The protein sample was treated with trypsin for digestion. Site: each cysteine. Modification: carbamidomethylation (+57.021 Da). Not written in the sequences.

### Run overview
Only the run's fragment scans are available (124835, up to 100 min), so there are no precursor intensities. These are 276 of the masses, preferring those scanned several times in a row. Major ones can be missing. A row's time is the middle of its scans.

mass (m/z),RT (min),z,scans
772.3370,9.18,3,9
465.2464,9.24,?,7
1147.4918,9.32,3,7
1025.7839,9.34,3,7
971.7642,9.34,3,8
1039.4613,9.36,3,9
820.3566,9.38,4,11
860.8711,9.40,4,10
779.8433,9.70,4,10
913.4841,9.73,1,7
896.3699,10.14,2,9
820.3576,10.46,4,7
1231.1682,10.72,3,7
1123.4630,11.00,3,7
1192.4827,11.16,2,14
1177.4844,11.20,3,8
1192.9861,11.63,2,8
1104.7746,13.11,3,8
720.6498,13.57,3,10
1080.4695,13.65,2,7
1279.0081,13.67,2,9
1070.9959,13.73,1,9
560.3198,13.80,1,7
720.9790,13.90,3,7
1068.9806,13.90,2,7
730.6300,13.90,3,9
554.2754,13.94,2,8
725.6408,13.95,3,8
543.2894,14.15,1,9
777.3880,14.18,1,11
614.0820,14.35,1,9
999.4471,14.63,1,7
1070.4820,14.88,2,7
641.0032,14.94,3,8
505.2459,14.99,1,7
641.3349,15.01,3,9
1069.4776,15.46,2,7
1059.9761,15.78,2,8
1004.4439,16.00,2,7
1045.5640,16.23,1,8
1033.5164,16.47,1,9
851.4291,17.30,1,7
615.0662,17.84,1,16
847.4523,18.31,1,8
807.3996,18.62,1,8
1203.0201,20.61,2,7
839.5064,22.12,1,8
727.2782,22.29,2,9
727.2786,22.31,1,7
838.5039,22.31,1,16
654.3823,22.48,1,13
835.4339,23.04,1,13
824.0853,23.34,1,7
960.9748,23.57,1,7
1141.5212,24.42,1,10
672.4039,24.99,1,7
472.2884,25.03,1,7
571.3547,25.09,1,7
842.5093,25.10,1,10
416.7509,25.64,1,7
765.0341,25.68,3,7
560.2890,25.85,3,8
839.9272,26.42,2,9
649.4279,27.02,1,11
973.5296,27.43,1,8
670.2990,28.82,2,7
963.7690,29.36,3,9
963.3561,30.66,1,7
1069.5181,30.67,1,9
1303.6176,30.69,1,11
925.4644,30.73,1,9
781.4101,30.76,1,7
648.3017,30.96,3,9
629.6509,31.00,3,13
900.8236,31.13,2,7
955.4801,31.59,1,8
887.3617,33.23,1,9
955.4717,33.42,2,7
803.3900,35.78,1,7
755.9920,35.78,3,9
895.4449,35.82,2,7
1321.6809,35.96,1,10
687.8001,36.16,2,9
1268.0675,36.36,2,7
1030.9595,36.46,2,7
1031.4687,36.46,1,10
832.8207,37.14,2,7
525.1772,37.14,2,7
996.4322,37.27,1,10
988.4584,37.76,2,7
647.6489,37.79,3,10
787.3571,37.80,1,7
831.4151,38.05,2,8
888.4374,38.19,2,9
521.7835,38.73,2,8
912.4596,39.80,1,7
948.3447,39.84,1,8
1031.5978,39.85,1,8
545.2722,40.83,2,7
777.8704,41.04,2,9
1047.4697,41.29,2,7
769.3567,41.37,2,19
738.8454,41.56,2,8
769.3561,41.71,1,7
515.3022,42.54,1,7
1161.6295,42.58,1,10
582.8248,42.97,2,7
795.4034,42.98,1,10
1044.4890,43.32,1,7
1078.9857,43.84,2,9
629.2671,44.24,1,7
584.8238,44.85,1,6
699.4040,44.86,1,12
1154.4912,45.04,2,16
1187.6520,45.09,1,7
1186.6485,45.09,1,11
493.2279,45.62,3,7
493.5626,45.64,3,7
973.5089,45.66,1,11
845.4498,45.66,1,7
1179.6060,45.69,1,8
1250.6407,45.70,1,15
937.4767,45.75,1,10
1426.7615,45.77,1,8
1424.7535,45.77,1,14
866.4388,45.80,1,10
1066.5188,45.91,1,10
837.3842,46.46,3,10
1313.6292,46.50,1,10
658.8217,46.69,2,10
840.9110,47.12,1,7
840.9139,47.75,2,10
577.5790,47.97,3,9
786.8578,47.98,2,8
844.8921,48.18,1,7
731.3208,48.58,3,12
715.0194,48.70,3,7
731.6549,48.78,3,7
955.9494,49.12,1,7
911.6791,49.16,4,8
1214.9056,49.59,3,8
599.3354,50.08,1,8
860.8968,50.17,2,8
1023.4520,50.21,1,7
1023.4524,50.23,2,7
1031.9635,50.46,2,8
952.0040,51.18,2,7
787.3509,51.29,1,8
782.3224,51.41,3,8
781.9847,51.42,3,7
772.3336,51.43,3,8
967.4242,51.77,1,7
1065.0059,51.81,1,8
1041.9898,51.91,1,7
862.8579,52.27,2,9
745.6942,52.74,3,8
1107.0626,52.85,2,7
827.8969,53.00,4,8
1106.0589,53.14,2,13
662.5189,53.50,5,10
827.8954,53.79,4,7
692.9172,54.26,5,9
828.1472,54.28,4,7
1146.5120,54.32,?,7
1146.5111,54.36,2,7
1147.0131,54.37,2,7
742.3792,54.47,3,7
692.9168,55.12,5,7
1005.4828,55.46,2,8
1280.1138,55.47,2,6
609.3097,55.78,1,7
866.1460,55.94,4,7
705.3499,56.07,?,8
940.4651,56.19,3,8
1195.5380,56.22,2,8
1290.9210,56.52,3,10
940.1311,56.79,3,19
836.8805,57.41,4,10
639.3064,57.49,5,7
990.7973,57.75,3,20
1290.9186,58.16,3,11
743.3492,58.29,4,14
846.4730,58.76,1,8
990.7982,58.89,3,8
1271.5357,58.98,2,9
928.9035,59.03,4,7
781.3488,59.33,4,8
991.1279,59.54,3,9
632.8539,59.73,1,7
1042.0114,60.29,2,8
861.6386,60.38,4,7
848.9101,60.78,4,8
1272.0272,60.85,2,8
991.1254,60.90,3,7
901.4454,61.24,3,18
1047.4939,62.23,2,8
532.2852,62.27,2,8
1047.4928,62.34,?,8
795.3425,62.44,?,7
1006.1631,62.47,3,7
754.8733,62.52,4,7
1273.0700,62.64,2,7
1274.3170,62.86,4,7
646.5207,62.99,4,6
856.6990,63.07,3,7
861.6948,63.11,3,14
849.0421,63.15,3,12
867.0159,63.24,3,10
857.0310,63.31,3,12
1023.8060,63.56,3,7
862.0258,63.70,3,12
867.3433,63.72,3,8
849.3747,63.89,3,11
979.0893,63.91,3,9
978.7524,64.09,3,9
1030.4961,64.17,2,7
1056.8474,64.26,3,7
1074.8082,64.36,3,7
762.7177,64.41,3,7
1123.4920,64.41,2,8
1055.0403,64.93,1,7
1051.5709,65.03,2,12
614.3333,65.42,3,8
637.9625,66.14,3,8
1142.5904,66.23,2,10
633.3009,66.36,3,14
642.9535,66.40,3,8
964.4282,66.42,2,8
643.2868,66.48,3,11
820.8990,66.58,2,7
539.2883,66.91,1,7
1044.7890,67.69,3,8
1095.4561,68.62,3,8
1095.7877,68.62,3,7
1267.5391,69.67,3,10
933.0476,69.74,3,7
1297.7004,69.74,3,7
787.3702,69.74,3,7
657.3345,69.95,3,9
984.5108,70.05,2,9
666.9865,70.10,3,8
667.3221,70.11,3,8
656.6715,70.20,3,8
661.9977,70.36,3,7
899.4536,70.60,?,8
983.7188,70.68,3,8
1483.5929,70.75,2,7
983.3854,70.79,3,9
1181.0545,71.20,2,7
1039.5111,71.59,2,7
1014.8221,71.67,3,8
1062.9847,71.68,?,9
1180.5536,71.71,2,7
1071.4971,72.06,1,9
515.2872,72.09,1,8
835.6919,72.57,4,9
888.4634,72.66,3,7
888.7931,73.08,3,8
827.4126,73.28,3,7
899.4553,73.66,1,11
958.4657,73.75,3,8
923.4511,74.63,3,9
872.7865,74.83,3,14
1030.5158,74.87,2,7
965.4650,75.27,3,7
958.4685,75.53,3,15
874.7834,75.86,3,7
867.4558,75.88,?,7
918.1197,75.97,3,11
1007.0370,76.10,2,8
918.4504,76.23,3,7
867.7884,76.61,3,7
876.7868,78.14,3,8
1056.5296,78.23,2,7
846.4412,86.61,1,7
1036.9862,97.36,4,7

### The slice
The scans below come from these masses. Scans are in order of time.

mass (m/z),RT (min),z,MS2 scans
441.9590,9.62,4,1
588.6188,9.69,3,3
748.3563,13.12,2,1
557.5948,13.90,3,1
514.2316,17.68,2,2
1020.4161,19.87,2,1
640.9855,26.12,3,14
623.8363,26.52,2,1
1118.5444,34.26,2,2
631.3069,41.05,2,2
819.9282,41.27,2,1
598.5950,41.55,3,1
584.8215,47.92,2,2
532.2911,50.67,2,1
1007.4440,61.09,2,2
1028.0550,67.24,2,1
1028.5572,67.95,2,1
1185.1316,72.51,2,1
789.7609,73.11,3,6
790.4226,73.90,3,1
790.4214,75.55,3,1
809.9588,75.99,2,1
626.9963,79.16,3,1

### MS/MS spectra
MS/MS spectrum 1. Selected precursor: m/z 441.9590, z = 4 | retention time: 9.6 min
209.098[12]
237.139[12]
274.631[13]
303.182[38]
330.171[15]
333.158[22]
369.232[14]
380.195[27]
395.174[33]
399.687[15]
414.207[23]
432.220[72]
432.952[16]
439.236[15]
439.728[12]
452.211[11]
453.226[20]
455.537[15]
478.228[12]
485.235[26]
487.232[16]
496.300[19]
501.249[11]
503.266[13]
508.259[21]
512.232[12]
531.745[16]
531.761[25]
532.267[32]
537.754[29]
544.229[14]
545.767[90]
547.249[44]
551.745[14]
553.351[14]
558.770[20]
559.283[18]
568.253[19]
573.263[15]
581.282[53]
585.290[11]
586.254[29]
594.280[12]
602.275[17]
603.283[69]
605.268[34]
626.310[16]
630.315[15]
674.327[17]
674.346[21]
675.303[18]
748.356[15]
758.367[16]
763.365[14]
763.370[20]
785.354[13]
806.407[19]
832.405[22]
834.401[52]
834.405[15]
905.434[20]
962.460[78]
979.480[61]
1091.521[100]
Shortlist:
1) FGQGVHHAAGQAGN[Deamidated]EAGR (confidence 70%)
2) FGQGVHHAAGQAGNEAGR with an M+1 precursor (confidence 25%)
A deamidated peptide is hard to tell from a heavier isotope of the unmodified one.
Ion assignments, assuming the first: y3 303.18, y4 432.22, y5 547.25, y7 675.30, y15³⁺ 478.23, b3 333.16, b6 626.31, b7 763.37, b8 834.40, b9 905.43, b9²⁺ 453.23, b10 962.46, b11²⁺ 545.77, b12²⁺ 581.28, y4-H2O 414.21, y6-H2O 586.25, y8-H2O 785.35, a8 806.41

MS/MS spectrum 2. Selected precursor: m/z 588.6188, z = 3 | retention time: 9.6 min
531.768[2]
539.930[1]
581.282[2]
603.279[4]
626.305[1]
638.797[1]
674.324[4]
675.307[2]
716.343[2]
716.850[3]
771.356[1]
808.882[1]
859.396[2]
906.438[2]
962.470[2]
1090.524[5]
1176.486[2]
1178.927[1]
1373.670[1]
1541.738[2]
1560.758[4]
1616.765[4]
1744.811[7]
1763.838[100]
Shortlist:
1) FGQGVHHAAGQAGNEAGR (confidence 90%)
Ion assignments: y6 603.28, y7 674.32, y9 859.40, y15²⁺ 716.34, y17 1616.77, y17²⁺ 808.88, b6 626.31, b10 962.47, b11 1090.52, b12²⁺ 581.28, y16-H2O 1541.74, y16-H2O²⁺ 771.36, prec 1763.84

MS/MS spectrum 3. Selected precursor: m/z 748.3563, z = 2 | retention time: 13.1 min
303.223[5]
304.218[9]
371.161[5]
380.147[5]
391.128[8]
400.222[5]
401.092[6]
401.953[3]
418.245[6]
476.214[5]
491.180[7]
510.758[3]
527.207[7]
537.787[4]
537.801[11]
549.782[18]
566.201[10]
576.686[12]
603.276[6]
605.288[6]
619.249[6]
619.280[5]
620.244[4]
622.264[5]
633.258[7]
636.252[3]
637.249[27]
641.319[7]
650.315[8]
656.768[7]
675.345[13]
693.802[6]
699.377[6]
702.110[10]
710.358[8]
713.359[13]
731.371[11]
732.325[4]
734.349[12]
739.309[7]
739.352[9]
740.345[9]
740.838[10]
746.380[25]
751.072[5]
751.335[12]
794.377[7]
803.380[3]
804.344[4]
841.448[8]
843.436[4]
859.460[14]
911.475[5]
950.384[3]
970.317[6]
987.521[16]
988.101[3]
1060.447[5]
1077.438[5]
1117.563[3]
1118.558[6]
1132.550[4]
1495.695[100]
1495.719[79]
Shortlist:
1) SQ[Deamidated]YEQLAEQNR[Deamidated]K (confidence 65%)
2) SQ[Deamidated]YEQLAEQN[Deamidated]RK (confidence 25%)
The fragments leave the site open.
Ion assignments, assuming the first: y3 418.25, y5 675.35, y6 746.38, y7 859.46, y8 987.52, b3 380.15, b5 637.25, y7-H2O 841.45, y9-H2O²⁺ 549.78, b4-H2O 491.18, b6-H2O 732.33, b7-NH3 804.34, b9-H2O 1060.45, prec-H2O²⁺ 739.35

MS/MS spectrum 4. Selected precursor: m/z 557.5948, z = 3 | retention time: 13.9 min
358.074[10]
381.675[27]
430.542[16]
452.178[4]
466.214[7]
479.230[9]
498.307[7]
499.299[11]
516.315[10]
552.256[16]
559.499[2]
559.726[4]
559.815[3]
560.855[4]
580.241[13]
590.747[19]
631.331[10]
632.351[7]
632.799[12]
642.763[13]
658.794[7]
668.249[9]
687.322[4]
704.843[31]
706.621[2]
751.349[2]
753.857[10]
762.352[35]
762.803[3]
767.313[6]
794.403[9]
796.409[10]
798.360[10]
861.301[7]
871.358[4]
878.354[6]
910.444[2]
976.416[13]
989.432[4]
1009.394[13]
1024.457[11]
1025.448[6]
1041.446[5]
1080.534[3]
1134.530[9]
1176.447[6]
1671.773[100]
Shortlist:
1) FDQQKN[Deamidated]DYDQLQK (confidence 80%)
Ion assignments: y4 516.32, y5 631.33, y6 794.40, y8 1024.46, y11²⁺ 704.84, b6 762.35, b6²⁺ 381.68, y4-H2O 498.31, y9-H2O 1134.53

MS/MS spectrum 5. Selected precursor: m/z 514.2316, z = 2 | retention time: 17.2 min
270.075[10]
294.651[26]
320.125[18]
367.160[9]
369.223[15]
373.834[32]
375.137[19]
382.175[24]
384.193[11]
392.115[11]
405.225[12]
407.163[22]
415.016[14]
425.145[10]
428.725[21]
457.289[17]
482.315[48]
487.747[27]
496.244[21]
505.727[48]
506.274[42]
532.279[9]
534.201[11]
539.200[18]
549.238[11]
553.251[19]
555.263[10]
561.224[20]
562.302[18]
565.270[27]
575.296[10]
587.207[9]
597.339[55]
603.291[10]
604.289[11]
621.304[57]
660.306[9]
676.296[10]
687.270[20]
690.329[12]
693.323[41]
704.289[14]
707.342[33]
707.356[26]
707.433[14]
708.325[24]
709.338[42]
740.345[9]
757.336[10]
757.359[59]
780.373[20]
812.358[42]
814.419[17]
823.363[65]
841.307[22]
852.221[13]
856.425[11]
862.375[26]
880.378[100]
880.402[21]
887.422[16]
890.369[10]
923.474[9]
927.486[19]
Shortlist:
1) FGDSN[Deamidated]TVMR (confidence 99%)
Ion assignments: y3 405.23, y4 506.27, y5 621.30, y6 708.33, y7 823.36, y8 880.38, b3 320.13, b4 407.16, y5-H2O 603.29, y6-H2O 690.33, y8-H2O 862.38, b7-H2O 704.29

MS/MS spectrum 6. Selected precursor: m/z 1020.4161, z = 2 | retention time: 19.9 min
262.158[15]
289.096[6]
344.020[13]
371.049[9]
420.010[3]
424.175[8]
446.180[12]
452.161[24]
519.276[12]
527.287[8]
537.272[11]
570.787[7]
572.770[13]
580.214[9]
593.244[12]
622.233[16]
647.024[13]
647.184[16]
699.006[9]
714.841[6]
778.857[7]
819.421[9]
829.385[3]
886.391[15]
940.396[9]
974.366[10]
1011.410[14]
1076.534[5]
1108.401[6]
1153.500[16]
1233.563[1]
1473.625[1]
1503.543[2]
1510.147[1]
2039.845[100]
Shortlist:
1) CQYQGSYSSCGPQFQSR (confidence 99%)
Ion assignments: y4 537.27, y7 819.42, y10 1153.50, y16²⁺ 940.40, b2 289.10, b3 452.16, b4 580.21, b8 974.37, b13 1503.54, y4-H2O 519.28, prec-H2O²⁺ 1011.41

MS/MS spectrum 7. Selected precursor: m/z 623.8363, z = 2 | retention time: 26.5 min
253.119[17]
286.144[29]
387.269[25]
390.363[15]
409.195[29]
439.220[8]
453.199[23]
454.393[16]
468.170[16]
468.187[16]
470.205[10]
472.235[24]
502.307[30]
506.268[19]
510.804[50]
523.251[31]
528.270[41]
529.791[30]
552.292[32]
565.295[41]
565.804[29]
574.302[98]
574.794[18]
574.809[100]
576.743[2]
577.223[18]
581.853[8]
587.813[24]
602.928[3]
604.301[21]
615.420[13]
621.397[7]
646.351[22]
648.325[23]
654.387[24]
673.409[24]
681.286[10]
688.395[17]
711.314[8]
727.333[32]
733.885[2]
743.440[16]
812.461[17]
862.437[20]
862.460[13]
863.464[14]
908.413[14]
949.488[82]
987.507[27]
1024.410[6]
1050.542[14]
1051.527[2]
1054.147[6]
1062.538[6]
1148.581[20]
Shortlist:
1) VPTSSSSVDVLR (confidence 99%)
Ion assignments: y3 387.27, y4 502.31, y6 688.40, y8 862.46, y9 949.49, y10 1050.54, y11²⁺ 574.30, b5 472.24, y11-H2O²⁺ 565.30, y11²⁺ M+1 574.81

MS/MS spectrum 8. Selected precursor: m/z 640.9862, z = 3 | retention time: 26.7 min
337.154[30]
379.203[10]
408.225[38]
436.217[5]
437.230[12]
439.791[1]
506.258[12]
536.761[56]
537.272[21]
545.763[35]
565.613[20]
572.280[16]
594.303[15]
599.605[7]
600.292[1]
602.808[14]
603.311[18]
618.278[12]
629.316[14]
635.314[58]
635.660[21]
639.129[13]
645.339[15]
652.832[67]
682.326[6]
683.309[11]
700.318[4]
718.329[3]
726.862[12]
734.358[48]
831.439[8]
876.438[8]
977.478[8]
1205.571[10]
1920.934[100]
Shortlist:
1) EPQVYTLP[Oxidation]PSREEMTK (confidence 35%)
Ion assignments: y3 379.20, y8 977.48, y9²⁺ 545.76, y11²⁺ 652.83, y12²⁺ 734.36, b6 718.33, b7 831.44, y9-H2O²⁺ 536.76, b3-H2O 337.15, b4-H2O 436.22, b6-H2O 700.32, prec-NH3³⁺ 635.31, prec 1920.93

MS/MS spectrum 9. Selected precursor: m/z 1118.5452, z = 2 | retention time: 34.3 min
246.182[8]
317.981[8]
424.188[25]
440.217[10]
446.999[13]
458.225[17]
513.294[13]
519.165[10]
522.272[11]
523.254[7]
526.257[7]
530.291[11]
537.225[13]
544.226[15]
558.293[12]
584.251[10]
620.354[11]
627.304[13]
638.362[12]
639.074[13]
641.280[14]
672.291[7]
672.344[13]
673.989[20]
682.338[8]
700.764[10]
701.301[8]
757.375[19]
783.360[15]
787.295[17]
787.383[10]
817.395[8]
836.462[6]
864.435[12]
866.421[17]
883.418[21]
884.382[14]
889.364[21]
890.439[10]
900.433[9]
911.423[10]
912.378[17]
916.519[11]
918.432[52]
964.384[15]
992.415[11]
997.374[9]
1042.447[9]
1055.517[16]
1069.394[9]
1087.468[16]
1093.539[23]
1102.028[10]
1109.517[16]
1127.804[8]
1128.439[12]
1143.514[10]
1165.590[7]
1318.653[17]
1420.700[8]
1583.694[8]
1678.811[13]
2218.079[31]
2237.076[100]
Shortlist:
1) QTQTVCVTGPAPCPTQTYVK (confidence 85%)
Ion assignments: y2 246.18, y5 638.36, y7 836.46, y9 1093.54, y12 1318.65, y15 1678.81, b5 558.29, b7 817.40, b8 918.43, y5-H2O 620.35, b6-NH3 701.30, b8-H2O 900.43, prec-H2O²⁺ 1109.52

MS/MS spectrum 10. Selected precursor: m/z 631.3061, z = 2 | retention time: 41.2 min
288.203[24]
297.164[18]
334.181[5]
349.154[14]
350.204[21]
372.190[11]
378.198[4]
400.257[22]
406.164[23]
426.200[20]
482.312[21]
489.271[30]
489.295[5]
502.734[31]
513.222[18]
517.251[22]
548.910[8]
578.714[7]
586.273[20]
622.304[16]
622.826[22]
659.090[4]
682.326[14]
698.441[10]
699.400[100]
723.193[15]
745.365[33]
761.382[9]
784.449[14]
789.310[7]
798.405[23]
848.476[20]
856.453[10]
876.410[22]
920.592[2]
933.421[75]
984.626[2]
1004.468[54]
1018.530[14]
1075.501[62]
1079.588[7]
Shortlist:
1) SVAAGMNPMDLR (confidence 99%)
Ion assignments: y2 288.20, y6 745.37, y7 876.41, y8 933.42, y9 1004.47, y9²⁺ 502.73, y10 1075.50, b6 517.25, prec-H2O²⁺ 622.30

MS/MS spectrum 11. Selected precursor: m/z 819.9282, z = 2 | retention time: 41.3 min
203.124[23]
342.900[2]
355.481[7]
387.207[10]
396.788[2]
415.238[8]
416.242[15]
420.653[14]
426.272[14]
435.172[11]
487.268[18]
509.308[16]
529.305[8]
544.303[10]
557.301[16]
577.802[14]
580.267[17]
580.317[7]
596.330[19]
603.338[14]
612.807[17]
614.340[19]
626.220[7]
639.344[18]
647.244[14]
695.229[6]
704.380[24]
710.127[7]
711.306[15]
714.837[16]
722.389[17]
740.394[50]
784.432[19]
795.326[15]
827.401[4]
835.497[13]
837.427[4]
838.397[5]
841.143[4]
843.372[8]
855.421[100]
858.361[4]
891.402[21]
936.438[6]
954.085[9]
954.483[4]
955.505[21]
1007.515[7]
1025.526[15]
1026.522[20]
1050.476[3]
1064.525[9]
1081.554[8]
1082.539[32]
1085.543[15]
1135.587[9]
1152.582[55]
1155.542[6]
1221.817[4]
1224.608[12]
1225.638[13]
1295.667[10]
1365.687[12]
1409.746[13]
Shortlist:
1) MVLAAAGAVN[Deamidated]HDELVK (confidence 98%)
Ion assignments: y5 603.34, y6 740.39, y7 855.42, y8 954.48, y9 1025.53, y10 1082.54, y12 1224.61, y12²⁺ 612.81, y13 1295.67, b4 415.24, b6 557.30, b7 614.34, b9 784.43, y6-H2O 722.39, y7-NH3 838.40, y9-H2O 1007.52, y10-H2O 1064.53, y11-H2O 1135.59, b7-H2O 596.33, a2 203.12

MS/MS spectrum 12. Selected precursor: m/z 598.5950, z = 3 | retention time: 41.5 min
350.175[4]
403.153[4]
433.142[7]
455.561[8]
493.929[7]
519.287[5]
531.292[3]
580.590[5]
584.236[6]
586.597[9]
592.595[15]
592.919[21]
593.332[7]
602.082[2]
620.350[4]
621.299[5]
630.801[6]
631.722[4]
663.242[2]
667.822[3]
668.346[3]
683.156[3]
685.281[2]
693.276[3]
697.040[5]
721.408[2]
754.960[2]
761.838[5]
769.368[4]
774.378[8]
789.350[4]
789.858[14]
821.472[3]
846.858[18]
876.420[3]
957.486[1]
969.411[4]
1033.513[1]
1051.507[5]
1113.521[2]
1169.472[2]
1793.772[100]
Shortlist:
1) TN[Deamidated]GEMFTHTFSETYK (confidence 99%)
Ion assignments: y6 774.38, y9 1113.52, y10²⁺ 630.80, y13²⁺ 789.35, y14²⁺ 846.86, b4 403.15, b10²⁺ 584.24, b6-H2O 663.24, prec-H2O³⁺ 592.60, prec-NH3³⁺ 592.92, prec 1793.77, int N[Deamidated]GEM 433.14

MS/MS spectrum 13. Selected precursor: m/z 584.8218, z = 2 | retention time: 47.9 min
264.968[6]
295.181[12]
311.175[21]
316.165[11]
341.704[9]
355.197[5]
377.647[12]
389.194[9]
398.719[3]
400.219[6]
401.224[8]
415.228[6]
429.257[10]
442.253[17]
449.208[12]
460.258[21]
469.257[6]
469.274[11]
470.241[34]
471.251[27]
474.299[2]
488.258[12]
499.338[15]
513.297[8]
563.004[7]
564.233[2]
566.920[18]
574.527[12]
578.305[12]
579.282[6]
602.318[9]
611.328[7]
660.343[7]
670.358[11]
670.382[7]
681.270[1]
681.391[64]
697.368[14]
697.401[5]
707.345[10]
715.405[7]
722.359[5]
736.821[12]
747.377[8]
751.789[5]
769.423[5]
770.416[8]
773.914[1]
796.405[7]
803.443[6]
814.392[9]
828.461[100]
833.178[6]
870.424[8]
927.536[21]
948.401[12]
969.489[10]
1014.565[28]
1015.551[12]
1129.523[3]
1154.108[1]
Shortlist:
1) GPSVFPLAPS[Dehydrated]SK (confidence 45%)
2) GPSVFPLAPSS[Dehydrated]K (confidence 45%)
The fragments leave the site open.
Ion assignments, assuming the first: y4 400.22, y5 471.25, y7 681.39, y8 828.46, y9 927.54, y10 1014.57, b5 488.26, b8 769.42, b5-H2O 470.24, a5 460.26

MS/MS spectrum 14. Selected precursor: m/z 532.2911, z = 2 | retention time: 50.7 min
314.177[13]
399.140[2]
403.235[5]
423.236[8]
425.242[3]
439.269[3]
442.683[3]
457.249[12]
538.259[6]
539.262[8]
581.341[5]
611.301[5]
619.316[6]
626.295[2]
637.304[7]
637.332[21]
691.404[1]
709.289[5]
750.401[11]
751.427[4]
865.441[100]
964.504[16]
Shortlist:
1) VVDLGGTFAGK (confidence 90%)
Ion assignments: y7 637.33, y8 750.40, y9 865.44, y10 964.50, b3 314.18, y7-H2O 619.32

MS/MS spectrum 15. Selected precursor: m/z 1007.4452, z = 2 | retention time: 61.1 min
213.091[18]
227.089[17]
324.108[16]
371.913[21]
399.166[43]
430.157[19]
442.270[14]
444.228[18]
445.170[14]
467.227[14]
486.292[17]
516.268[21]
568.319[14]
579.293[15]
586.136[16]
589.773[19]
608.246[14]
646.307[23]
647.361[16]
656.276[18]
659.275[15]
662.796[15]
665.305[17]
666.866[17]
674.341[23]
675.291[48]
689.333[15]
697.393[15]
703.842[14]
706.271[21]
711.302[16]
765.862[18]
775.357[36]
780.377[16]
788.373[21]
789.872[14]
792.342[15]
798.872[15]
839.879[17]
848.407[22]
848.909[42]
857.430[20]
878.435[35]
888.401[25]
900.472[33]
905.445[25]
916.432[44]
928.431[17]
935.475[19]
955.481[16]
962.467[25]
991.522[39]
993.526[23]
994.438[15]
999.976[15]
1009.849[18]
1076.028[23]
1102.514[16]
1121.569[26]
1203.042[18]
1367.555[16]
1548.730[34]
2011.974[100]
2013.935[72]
Shortlist:
1) DPWYCNYVQICAPN[Deamidated]GR (confidence 55%)
Ion assignments: y4 444.23, y6 675.29, y7 788.37, y8 916.43, b2 213.09, b3 399.17

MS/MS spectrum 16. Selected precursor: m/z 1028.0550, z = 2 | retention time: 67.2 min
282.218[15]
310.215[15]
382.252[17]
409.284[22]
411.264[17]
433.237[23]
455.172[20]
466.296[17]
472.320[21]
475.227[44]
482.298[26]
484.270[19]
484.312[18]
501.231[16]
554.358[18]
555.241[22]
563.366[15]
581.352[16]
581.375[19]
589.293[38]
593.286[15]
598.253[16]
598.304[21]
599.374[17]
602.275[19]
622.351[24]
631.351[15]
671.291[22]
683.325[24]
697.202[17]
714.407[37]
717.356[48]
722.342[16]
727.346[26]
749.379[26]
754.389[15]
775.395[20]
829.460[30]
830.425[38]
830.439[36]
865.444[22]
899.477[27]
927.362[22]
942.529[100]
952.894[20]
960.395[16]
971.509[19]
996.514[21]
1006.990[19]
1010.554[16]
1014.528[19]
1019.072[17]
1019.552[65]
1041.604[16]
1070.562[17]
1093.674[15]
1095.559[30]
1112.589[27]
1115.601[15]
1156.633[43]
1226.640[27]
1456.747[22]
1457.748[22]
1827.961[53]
Shortlist:
1) ILTATVDNANVLLQIDN[Deamidated]AR (confidence 30%)
2) ILTATVDNANVLLQ[Deamidated]IDNAR (confidence 10%)
The fragments leave the site open.
Ion assignments, assuming the first: y5 589.29, y6 717.36, y7 830.44, y10 1156.63, y13 1456.75, y18²⁺ 971.51, b6 599.37, b7 714.41, b9 899.48, b11 1112.59, b3-H2O 310.22, b5-H2O 482.30, b6-H2O 581.38, b10-NH3 996.51, b11-NH3 1095.56, prec-H2O²⁺ 1019.07, prec-NH3²⁺ 1019.55, y13 M+1 1457.75

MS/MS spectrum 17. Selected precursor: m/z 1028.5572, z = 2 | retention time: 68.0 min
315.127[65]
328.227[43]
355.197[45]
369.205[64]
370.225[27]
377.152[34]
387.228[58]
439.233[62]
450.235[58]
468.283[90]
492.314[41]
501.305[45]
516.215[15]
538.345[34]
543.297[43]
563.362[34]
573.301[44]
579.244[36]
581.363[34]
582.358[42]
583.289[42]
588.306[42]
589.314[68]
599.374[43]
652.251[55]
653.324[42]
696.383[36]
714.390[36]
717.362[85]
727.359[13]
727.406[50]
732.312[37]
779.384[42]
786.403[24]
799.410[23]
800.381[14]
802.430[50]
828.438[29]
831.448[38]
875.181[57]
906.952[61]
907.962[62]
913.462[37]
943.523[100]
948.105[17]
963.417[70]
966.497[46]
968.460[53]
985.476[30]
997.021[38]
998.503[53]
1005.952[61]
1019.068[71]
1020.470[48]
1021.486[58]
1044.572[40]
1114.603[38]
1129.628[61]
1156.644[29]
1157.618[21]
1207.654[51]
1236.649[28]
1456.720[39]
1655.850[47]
Shortlist:
1) ILTATVDNANVLLQ[Deamidated]IDNAR with an M+1 precursor (confidence 55%)
Ion assignments: y5 588.31, y6 717.36, y8 943.52, y10 1156.64, y13 1456.72, b3 328.23, b6 599.37, b7 714.39, b8 828.44, b6-H2O 581.36, b7-H2O 696.38, b12-H2O 1207.65, prec-H2O²⁺ 1019.07, y5 M+1 589.31

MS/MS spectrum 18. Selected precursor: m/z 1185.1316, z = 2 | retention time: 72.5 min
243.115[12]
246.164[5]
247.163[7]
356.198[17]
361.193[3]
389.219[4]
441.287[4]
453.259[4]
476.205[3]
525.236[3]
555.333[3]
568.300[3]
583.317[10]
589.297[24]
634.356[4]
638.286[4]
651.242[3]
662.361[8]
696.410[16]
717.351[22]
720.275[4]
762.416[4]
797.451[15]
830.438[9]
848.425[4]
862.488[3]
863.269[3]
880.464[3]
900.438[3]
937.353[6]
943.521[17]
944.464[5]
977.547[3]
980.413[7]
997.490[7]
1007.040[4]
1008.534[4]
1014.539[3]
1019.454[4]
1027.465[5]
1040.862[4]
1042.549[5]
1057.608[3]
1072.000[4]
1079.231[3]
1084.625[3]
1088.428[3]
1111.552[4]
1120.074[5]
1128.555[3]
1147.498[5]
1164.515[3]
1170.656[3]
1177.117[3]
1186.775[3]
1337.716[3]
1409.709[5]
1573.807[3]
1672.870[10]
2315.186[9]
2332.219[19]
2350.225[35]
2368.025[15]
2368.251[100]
Shortlist:
1) NQILNLTTDNANILLQIDN[Deamidated]AR with an M+1 precursor (confidence 85%)
Ion assignments: y4 476.21, y5 589.30, y6 717.35, y7 830.44, y8 943.52, y10 1170.66, y15 1672.87, y18²⁺ 1007.04, b3 356.20, b5 583.32, b6 696.41, b7 797.45, y12-H2O 1337.72, prec 2368.25

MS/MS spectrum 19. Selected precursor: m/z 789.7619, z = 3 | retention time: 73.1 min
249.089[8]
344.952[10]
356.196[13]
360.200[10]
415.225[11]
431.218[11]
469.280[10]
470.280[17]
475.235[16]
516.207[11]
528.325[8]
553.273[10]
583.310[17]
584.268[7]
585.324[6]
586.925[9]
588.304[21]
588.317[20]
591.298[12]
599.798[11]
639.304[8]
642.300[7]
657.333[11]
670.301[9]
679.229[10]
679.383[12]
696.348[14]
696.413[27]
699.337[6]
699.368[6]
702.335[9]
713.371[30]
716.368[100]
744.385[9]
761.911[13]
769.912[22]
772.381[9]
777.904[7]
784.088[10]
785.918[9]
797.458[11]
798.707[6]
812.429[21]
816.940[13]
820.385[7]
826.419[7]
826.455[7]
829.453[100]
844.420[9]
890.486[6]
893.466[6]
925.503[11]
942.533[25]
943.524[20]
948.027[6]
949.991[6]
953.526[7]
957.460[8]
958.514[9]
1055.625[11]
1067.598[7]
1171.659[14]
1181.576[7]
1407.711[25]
Shortlist:
1) NQILNLTTDNANILLQIDNAR (confidence 99%)
Ion assignments: y3 360.20, y4 475.24, y5 588.30, y6 716.37, y7 829.45, y7²⁺ 415.23, y8 942.53, y9 1055.63, y10²⁺ 585.32, y14²⁺ 785.92, y17²⁺ 949.99, b3 356.20, b4 469.28, b5 583.31, b6 696.41, b7 797.46, y6-NH3 699.34, y7-NH3 812.43, y8-NH3 925.50, b6-NH3 679.38, b11-NH3 1181.58, b13-H2O 1407.71, prec-NH3³⁺ 784.09

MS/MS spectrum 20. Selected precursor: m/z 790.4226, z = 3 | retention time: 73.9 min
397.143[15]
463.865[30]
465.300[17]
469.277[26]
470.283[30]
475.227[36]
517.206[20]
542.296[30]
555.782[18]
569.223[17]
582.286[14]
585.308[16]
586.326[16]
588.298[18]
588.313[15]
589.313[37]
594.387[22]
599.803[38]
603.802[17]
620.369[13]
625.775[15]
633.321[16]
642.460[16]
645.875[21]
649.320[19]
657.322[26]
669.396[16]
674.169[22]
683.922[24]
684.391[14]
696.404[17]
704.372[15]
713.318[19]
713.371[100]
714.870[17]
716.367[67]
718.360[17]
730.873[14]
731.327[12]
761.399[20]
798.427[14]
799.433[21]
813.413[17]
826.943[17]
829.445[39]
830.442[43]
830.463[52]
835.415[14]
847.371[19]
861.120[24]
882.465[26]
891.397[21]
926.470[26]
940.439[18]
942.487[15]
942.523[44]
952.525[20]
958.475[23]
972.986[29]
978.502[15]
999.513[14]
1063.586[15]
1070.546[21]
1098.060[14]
Shortlist:
1) NQILNLTTDNAN[Deamidated]ILLQIDNAR with an M+1 precursor (confidence 65%)
Ion assignments: y4 475.23, y5 588.31, y6 716.37, y7 829.45, y8 942.52, y19²⁺ 1063.59, b4 469.28, b6 696.40, y5 M+1 589.31, y7 M+1 830.44

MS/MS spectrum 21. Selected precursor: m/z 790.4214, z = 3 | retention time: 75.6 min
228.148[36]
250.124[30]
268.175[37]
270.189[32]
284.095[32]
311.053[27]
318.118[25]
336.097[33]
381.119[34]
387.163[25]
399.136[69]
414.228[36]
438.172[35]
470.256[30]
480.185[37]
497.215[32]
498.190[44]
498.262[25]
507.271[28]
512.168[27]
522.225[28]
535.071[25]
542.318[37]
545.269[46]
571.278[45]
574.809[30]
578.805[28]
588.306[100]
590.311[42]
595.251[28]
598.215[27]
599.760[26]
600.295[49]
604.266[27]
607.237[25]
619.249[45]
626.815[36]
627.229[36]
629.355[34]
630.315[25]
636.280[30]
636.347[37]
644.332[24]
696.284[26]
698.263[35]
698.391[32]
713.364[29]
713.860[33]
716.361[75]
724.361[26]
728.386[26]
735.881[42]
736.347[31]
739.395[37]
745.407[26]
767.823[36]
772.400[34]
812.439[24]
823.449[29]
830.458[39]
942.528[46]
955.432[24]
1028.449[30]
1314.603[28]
Shortlist:
1) N[Deamidated]QILNLTTDNANILLQIDNAR with an M+1 precursor (confidence 35%)
2) N[Deamidated]QILNLTTDNAN[Deamidated]ILLQIDNAR (confidence 10%)
3) N[Deamidated]QILNLTTDN[Deamidated]ANILLQIDNAR (confidence 5%)
Ion assignments, assuming the first: y5 588.31, y6 716.36, y8 942.53, b4 470.26, y5-NH3 571.28, y7-NH3 812.44

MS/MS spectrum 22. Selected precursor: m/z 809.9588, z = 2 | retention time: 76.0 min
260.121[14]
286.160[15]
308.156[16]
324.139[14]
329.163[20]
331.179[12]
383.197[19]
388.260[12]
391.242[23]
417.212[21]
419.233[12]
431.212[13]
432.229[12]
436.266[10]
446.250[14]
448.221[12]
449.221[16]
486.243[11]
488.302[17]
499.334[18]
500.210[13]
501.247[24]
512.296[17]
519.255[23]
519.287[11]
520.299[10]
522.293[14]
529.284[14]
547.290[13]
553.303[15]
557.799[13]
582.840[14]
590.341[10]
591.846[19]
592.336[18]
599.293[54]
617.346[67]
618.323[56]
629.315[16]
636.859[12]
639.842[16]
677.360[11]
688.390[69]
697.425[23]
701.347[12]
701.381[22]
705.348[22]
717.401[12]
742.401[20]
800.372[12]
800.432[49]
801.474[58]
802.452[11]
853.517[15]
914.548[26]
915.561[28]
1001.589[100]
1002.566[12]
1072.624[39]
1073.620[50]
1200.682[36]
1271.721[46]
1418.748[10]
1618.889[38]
Shortlist:
1) VTFAQASLIAEDLLK (confidence 99%)
Ion assignments: y4 488.30, y5 617.35, y6 688.39, y7 801.47, y8 914.55, y9 1001.59, y10 1072.62, y11 1200.68, y12 1271.72, b4 419.23, b5 547.29, b6 618.32, b7 705.35, b10 1002.57, y11-H2O²⁺ 591.85, y11-NH3²⁺ 592.34, y13-NH3²⁺ 701.38, b5-H2O 529.28, b8-H2O 800.43, a7 677.36, int TFAQ 448.22, y10 M+1 1073.62

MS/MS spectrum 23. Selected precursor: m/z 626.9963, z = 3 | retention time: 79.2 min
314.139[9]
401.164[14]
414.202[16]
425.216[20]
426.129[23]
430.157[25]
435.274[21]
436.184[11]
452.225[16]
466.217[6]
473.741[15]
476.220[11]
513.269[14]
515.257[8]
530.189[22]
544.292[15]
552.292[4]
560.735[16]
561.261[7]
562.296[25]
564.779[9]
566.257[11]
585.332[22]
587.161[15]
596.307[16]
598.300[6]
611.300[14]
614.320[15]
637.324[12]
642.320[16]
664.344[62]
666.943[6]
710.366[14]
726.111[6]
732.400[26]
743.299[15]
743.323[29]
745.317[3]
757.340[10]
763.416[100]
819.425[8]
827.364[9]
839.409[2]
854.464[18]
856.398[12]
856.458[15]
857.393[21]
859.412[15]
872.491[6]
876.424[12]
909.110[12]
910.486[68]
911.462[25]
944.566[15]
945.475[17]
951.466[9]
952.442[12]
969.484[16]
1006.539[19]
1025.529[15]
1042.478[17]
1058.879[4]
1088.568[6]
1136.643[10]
Shortlist:
1) DVEGQDVLLFVDNIFR (confidence 90%)
Ion assignments: y3 435.27, y5 664.34, y6 763.42, y7 910.49, y9 1136.64, b4 401.16, b7 743.32, b8 856.40, b9 969.48, y8-NH3 1006.54, b9-H2O 951.47, int VEGQ 414.20, int EGQD 430.16

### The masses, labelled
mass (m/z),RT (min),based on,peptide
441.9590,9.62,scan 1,FGQGVHHAAGQAGN[Deamidated]EAGR (uncertain)
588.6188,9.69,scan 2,FGQGVHHAAGQAGNEAGR
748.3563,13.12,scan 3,SQ[Deamidated]YEQLAEQNR[Deamidated]K (site uncertain)
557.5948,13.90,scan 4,FDQQKN[Deamidated]DYDQLQK (uncertain)
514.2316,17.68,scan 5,FGDSN[Deamidated]TVMR
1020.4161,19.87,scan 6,CQYQGSYSSCGPQFQSR
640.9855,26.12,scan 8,EPQVYTLP[Oxidation]PSREEMTK (only a guess)
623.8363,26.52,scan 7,VPTSSSSVDVLR
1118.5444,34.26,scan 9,QTQTVCVTGPAPCPTQTYVK
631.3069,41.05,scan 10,SVAAGMNPMDLR
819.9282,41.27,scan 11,MVLAAAGAVN[Deamidated]HDELVK
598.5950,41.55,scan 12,TN[Deamidated]GEMFTHTFSETYK
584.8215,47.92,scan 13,GPSVFPLAPS[Dehydrated]SK (site uncertain)
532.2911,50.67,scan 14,VVDLGGTFAGK
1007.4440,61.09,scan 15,DPWYCNYVQICAPN[Deamidated]GR (uncertain)
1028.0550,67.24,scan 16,ILTATVDNANVLLQIDN[Deamidated]AR (only a guess)
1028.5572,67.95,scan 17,ILTATVDNANVLLQ[Deamidated]IDNAR with an M+1 precursor (uncertain)
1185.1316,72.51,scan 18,NQILNLTTDNANILLQIDN[Deamidated]AR with an M+1 precursor
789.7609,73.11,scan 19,NQILNLTTDNANILLQIDNAR
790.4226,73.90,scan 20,NQILNLTTDNAN[Deamidated]ILLQIDNAR with an M+1 precursor (uncertain)
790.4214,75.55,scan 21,N[Deamidated]QILNLTTDNANILLQIDNAR with an M+1 precursor (only a guess)
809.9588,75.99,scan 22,VTFAQASLIAEDLLK
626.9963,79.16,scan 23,DVEGQDVLLFVDNIFR